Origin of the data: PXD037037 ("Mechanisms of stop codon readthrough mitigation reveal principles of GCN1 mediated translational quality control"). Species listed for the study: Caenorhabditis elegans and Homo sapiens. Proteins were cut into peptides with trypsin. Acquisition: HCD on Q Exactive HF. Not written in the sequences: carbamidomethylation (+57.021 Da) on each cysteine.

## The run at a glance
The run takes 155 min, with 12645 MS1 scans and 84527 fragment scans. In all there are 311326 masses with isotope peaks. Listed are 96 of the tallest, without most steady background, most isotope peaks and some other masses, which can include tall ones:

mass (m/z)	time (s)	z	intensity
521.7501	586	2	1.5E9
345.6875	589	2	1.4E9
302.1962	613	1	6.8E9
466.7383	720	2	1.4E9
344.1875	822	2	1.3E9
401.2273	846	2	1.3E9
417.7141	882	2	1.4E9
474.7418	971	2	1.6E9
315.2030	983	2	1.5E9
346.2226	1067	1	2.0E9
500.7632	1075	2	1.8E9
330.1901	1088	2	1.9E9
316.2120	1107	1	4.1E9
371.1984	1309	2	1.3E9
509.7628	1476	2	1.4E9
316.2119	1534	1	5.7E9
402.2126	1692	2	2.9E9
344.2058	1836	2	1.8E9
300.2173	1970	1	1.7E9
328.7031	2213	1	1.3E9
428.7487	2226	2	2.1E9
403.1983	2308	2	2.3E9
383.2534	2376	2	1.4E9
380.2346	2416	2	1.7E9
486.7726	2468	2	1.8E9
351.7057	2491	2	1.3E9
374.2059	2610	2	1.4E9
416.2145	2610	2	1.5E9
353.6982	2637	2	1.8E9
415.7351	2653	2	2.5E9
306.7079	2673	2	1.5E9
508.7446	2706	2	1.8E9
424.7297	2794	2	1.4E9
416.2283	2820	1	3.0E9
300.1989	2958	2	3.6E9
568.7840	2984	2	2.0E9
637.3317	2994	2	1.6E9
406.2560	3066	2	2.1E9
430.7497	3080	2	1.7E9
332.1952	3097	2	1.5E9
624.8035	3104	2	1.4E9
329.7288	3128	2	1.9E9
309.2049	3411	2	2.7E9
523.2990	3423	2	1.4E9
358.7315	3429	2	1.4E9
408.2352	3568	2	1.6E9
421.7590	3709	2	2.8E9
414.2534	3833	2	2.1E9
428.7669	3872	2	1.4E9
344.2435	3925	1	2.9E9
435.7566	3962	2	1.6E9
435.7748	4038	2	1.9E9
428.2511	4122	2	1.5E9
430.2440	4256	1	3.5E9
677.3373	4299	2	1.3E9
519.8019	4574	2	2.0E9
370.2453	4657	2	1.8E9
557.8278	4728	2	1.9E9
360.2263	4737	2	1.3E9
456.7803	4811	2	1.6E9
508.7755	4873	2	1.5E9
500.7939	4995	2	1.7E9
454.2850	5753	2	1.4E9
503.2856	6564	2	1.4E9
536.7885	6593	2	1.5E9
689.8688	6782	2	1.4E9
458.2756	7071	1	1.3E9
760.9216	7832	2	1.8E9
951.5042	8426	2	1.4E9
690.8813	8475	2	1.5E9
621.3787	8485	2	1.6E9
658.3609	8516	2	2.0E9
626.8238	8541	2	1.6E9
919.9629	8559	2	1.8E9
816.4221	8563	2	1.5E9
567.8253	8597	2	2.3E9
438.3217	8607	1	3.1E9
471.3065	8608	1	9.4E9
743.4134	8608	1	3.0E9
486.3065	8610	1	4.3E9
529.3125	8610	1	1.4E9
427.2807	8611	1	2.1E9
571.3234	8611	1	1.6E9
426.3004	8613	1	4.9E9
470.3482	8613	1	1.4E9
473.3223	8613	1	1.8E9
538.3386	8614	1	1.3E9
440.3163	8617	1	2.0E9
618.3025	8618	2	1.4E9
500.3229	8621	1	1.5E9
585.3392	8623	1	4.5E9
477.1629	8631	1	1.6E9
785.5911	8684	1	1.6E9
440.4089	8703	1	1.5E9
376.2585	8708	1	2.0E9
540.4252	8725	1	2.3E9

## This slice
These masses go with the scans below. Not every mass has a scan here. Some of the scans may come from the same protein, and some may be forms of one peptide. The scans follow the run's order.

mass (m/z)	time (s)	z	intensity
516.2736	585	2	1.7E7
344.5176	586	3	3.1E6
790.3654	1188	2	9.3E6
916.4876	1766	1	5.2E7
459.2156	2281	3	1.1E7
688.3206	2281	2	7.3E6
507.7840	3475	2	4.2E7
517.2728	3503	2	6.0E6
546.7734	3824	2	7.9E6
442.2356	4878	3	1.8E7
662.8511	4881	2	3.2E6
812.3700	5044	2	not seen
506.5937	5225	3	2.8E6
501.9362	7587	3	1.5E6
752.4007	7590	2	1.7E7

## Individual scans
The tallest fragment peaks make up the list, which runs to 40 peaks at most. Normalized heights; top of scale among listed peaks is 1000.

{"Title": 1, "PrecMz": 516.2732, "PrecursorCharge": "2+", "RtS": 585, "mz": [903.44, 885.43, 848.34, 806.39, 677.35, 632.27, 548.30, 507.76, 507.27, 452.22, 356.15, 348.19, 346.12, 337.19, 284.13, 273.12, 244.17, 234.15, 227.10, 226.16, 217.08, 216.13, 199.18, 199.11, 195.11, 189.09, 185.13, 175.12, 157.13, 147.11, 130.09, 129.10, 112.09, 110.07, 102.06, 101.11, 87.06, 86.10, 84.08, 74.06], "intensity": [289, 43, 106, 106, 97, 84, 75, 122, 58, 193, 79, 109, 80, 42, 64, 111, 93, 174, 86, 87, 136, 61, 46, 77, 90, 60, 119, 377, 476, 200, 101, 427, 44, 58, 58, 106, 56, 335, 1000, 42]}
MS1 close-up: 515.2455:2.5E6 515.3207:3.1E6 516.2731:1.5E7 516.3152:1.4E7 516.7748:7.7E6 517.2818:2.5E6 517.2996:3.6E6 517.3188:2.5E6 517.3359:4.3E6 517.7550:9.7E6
Peptide call: KPEESLNSK - confident
Explained peaks:
- imm(K-NH3), 84.08
- imm(L/I), 86.10
- imm(N), 87.06
- a1+, 101.11
- imm(E), 102.06
- y1-H2O+, 129.10
- y1-NH3+, 130.09
- y1+, 147.11
- y2-H2O+, 216.13
- b2+, 226.16
- y2+, 234.15
- b3-H2O+, 337.19
- internal EES, 346.12
- y3+, 348.19
- internal PEE, 356.15
- y8++, 452.22
- precursor-H2O++, 507.27
- precursor-NH3++, 507.76
- y5+, 548.30
- y6+, 677.35
- y7+, 806.39
- b8+, 885.43
- y8+, 903.44

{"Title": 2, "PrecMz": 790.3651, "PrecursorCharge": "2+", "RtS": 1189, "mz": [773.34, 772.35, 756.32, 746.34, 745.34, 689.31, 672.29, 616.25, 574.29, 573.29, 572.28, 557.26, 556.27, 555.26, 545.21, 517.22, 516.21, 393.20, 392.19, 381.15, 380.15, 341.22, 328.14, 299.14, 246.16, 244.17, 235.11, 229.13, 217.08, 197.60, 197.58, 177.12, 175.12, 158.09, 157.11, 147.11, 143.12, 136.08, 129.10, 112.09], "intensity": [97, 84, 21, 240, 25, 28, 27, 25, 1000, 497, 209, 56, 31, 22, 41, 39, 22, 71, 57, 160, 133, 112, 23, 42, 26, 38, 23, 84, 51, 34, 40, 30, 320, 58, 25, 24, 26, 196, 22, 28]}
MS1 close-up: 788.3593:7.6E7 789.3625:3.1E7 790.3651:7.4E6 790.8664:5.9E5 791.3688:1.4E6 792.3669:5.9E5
Peptide call: VAQEEEEEHSAPPK - fairly confident
Explained peaks:
- y1-H2O+, 129.10
- a2+, 143.12
- y1+, 147.11
- y2+, 244.17
- y3+, 341.22
- b5+, 557.26

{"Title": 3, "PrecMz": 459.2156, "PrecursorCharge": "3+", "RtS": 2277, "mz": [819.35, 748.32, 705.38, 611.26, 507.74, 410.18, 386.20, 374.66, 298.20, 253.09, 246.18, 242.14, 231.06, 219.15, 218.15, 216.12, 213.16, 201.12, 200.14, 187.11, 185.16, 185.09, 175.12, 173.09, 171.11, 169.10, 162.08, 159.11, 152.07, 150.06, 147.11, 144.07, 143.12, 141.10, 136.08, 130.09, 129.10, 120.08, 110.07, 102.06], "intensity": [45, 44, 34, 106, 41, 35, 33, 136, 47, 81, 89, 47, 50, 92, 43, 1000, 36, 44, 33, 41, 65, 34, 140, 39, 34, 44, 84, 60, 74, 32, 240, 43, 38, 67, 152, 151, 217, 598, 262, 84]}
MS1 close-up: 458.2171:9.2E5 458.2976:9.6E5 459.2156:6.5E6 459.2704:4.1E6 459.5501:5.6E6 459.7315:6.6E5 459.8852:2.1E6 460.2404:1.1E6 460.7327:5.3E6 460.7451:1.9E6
Peptide call: FVDHQNMEEVK - fairly confident
Explained peaks:
- imm(E), 102.06
- imm(H), 110.07
- imm(F), 120.08
- y1-H2O+, 129.10
- y1-NH3+, 130.09
- y1+, 147.11
- a2+, 219.15
- y2+, 246.18
- y8++, 507.74

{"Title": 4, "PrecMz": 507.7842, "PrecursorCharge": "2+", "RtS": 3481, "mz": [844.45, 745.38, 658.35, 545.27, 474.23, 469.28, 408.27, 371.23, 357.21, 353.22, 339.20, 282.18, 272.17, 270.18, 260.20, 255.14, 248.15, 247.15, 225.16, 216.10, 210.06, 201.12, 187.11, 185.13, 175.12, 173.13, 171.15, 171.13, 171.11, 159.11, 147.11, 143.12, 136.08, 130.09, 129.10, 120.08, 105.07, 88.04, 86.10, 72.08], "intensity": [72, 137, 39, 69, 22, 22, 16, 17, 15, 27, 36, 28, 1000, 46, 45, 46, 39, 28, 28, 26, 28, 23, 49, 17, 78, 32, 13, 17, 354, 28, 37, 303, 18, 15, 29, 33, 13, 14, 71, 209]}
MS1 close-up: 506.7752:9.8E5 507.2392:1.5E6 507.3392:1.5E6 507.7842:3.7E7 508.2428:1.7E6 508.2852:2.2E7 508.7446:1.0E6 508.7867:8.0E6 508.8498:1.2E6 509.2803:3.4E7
Peptide call: AVVSLASDPR - confident
Explained peaks:
- imm(V), 72.08
- imm(L/I), 86.10
- imm(D), 88.04
- a2+, 143.12
- internal VS-CO, 159.11
- b2+, 171.11
- internal SL-CO, 173.13
- y1+, 175.12
- internal LA, 185.13
- internal VS, 187.11
- internal SL, 201.12
- y2-NH3+, 255.14
- b3+, 270.18
- y2+, 272.17
- b4-H2O+, 339.20
- b4+, 357.21
- internal VSLA, 371.23
- y4+, 474.23
- y5+, 545.27
- y6+, 658.35
- y7+, 745.38
- y8+, 844.45

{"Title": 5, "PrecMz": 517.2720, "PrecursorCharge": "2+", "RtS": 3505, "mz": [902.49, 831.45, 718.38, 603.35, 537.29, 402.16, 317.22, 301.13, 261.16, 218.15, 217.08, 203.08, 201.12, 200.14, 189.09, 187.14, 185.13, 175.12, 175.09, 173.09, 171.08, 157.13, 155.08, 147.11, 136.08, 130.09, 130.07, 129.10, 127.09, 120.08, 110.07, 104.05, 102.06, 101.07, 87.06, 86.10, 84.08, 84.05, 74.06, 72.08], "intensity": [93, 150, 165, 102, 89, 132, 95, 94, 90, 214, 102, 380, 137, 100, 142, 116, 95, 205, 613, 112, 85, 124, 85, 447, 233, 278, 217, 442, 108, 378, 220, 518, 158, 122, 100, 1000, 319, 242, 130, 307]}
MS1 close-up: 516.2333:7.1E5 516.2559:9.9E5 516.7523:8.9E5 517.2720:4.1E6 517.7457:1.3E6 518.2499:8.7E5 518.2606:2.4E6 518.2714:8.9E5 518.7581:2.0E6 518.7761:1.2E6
Peptide call: MALDTNAVAK - confident
Explained peaks:
- imm(V), 72.08
- imm(T), 74.06
- imm(K-NH3), 84.08
- imm(L/I), 86.10
- imm(N), 87.06
- imm(M), 104.05
- y1-H2O+, 129.10
- y1-NH3+, 130.09
- y1+, 147.11
- internal AL-CO, 157.13
- a2+, 175.09
- internal AL, 185.13
- internal DT-CO, 189.09
- y2-H2O+, 200.14
- y2-NH3+, 201.12
- b2+, 203.08
- internal DT, 217.08
- y2+, 218.15
- y3+, 317.22
- internal DTNA, 402.16
- y6+, 603.35
- y7+, 718.38
- y8+, 831.45
- y9+, 902.49

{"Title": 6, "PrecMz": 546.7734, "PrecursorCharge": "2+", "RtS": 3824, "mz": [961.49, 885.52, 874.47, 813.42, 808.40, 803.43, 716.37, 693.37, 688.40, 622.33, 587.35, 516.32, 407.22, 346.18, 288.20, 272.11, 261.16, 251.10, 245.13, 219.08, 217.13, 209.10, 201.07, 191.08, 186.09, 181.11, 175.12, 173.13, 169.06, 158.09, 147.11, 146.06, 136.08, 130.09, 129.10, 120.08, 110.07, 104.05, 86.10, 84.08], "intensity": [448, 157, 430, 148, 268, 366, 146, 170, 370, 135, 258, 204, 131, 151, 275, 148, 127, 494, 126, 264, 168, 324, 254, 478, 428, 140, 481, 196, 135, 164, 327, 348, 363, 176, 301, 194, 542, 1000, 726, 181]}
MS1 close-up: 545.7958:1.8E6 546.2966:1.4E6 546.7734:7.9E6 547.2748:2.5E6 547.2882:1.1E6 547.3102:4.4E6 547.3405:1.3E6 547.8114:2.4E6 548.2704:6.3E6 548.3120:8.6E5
Peptide call: MSADTAVELR - confident
Explained peaks:
- imm(L/I), 86.10
- imm(M), 104.05
- y1-NH3+, 158.09
- y1+, 175.12
- a2+, 191.08
- b2-H2O+, 201.07
- b2+, 219.08
- b3-H2O+, 272.11
- y2+, 288.20
- y4+, 516.32
- y5+, 587.35
- y6+, 688.40
- y7+, 803.43
- y8+, 874.47
- y9+, 961.49
Another precursor seems to contribute: ANVDAYLGGGR, 2+, precursor 546.78. Ions: b2+ 186.09, y4+ 346.18, y6+ 622.33, y7+ 693.37, y8+ 808.40

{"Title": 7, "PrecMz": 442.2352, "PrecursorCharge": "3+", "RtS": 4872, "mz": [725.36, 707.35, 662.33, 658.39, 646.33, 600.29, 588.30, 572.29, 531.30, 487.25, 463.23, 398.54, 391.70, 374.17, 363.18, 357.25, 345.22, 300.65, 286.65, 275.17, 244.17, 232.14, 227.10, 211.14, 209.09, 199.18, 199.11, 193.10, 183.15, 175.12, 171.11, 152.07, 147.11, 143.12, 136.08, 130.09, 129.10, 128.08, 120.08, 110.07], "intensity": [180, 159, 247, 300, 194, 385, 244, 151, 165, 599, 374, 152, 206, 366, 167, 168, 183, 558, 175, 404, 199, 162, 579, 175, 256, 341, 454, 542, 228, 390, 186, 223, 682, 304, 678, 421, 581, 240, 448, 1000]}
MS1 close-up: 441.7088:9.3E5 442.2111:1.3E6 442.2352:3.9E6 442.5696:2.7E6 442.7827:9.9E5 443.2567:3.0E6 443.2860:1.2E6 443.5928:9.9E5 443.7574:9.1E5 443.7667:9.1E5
Peptide call: IPEFIHTPDGAK - confident
Explained peaks:
- imm(H), 110.07
- imm(F), 120.08
- y1-H2O+, 129.10
- y1-NH3+, 130.09
- y1+, 147.11
- a2+, 183.15
- b2+, 211.14
- y3+, 275.17
- y7++, 363.18
- internal PEF, 374.17
- b4+, 487.25
- y6+, 588.30
- y7-H2O+, 707.35
- y7+, 725.36

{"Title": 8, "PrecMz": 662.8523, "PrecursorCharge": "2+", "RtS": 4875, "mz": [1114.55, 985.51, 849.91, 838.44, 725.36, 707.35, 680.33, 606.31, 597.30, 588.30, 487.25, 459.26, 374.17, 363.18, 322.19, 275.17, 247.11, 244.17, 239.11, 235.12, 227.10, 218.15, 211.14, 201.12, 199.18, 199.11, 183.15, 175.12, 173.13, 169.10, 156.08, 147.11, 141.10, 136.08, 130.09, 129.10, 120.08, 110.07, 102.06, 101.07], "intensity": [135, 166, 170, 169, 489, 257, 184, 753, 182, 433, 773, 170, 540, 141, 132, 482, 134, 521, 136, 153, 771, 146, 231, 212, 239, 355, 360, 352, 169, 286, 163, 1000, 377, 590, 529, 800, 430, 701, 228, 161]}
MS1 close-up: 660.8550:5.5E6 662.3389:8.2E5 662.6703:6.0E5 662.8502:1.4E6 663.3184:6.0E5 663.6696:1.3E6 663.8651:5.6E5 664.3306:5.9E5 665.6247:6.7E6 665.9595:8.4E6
Same neutral mass as scan 7, at another charge and at about the same time. The peaks in common include that scan's b2+, b4+, y1+, y3+, y6+, y7+ and y7++.
Peptide call: IPEFIHTPDGAK - confident
Explained peaks:
- imm(E), 102.06
- imm(H), 110.07
- imm(F), 120.08
- y1-H2O+, 129.10
- y1-NH3+, 130.09
- y1+, 147.11
- a2+, 183.15
- internal TP, 199.11
- y2-NH3+, 201.12
- b2+, 211.14
- y2+, 218.15
- internal PE, 227.10
- internal HT, 239.11
- y3+, 275.17
- y7++, 363.18
- internal PEF, 374.17
- a4+, 459.26
- b4+, 487.25
- y6+, 588.30
- y11-H2O++, 597.30
- y11++, 606.31
- y7-H2O+, 707.35
- y7+, 725.36
- b7+, 838.44
- y9+, 985.51
- y10+, 1114.55

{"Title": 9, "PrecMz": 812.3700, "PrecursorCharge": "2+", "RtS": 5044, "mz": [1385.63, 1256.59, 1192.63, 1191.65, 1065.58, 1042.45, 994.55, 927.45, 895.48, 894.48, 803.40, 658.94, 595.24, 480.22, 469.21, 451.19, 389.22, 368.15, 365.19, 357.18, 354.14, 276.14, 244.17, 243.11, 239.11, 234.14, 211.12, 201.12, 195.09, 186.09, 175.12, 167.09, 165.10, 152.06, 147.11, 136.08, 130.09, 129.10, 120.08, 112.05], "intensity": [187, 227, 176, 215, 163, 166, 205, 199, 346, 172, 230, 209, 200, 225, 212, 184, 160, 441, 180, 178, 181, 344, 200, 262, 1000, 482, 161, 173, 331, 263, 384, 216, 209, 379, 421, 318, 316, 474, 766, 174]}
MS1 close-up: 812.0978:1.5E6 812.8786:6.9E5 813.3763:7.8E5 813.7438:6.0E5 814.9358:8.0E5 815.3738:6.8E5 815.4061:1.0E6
Peptide call: THETITQAFDDMSK - confident
Explained peaks:
- imm(F), 120.08
- y1-H2O+, 129.10
- y1-NH3+, 130.09
- y1+, 147.11
- a2+, 211.12
- y2+, 234.14
- b2+, 239.11
- y3+, 365.19
- b3+, 368.15
- b4-H2O+, 451.19
- b4+, 469.21
- y4+, 480.22
- y5+, 595.24
- y9+, 1042.45
- y11+, 1256.59
- y12+, 1385.63

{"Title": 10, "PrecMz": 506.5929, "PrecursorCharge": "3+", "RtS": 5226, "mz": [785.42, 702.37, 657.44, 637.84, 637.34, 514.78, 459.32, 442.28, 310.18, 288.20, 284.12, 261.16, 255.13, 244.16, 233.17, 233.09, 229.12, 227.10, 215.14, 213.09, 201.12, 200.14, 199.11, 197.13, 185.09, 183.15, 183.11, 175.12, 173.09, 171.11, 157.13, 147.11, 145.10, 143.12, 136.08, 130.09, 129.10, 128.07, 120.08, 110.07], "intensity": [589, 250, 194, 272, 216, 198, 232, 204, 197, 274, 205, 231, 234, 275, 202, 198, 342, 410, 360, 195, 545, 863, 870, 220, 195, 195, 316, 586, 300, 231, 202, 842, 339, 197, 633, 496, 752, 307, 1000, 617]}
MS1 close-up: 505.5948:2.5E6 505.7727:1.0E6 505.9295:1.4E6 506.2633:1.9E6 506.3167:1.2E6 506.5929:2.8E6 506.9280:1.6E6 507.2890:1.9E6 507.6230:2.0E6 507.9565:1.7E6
Peptide call: ENDIEMEQLIRK - fairly confident
Explained peaks:
- y1-H2O+, 129.10
- y1-NH3+, 130.09
- y1+, 147.11
- y3-NH3++, 200.14
- y8-H2O++, 514.78
- y10++, 637.84
- y5+, 657.44

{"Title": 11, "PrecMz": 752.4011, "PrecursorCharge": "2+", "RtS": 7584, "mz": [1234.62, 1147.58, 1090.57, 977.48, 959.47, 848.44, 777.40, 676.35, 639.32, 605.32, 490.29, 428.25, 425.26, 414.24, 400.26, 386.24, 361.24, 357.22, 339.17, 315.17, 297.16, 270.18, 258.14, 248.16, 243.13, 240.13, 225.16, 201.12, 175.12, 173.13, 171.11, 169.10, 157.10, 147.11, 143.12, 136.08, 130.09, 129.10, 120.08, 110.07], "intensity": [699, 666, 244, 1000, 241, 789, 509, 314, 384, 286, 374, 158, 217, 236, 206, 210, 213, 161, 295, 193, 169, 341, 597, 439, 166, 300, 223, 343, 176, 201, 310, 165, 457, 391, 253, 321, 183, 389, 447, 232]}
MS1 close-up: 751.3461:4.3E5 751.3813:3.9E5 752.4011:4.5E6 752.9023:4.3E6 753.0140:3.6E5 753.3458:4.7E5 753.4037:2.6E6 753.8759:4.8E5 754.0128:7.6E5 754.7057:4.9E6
Peptide call: VGLSGLEATADEITK - confident
Explained peaks:
- a2+, 129.10
- y1-NH3+, 130.09
- internal GL-CO, 143.12
- y1+, 147.11
- b2+, 157.10
- internal GL, 171.11
- internal LS-CO, 173.13
- internal LS, 201.12
- internal GLS-H2O, 240.13
- internal LE, 243.13
- y2+, 248.16
- internal GLS, 258.14
- b3+, 270.18
- internal GLSG, 315.17
- b4+, 357.22
- y3+, 361.24
- a5+, 386.24
- b5+, 414.24
- y4+, 490.29
- y5+, 605.32
- y6+, 676.35
- y7+, 777.40
- y8+, 848.44
- y9-H2O+, 959.47
- y9+, 977.48
- y10+, 1090.57
- y11+, 1147.58
- y12+, 1234.62

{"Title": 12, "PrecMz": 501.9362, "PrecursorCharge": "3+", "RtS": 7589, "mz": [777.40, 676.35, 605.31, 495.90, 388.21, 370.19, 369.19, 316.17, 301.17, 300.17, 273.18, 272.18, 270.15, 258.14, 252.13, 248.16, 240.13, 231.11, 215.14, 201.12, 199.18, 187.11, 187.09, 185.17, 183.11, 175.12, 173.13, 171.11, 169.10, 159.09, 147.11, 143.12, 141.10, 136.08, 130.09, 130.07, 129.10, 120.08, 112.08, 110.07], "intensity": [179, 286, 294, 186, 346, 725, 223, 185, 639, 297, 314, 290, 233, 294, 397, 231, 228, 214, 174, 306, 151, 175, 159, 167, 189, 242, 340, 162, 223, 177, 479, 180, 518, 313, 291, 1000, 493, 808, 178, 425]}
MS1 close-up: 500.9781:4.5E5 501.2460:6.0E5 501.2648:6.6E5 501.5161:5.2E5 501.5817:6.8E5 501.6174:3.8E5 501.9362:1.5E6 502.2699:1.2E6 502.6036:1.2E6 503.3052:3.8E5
The same neutral mass as scan 11, at another charge and at about the same time. Shared peaks include scan 11's y1+, y2+, y5+, y6+ and y7+.
Peptide call: VGLSGLEATADEITK - fairly confident
Explained peaks:
- a2+, 129.10
- y1-NH3+, 130.09
- y1+, 147.11
- y2+, 248.16
- y5+, 605.31
- y6+, 676.35
- y7+, 777.40

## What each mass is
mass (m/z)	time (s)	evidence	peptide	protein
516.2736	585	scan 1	KPEESLNSK	dhs-9
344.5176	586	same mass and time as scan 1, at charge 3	KPEESLNSK	dhs-9
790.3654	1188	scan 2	VAQEEEEEHSAPPK	puf-12
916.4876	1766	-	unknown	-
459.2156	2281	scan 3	FVDHQNMEEVK	dhs-9
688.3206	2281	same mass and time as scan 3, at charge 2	FVDHQNMEEVK	dhs-9
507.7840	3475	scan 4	AVVSLASDPR	dhs-9
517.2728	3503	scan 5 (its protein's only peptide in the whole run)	MALDTNAVAK	C50F4.8 (rests on one peptide)
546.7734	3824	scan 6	MSADTAVELR	dhs-9
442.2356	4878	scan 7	IPEFIHTPDGAK	puf-12
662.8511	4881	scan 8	IPEFIHTPDGAK	puf-12
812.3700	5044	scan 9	THETITQAFDDMSK	vps-36
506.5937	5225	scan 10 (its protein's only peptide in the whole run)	ENDIEMEQLIRK	ech-8 (rests on one peptide)
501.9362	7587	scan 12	VGLSGLEATADEITK	dhs-9
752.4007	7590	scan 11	VGLSGLEATADEITK	dhs-9

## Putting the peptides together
- Scans 1, 3, 4, 6, 11 and 12: 5 peptides of Dehydrogenase/reductase SDR family member 1 (dhs-9, Q9N538). These scans cover residues 38-61, 70-80, 181-190 and 242-251 of its 319 residues.
- Scans 2, 7 and 8: 2 peptides of Pumilio domain-containing protein 12 (puf-12, Q09622). These scans cover residues 151-164 and 466-477 of its 766 residues.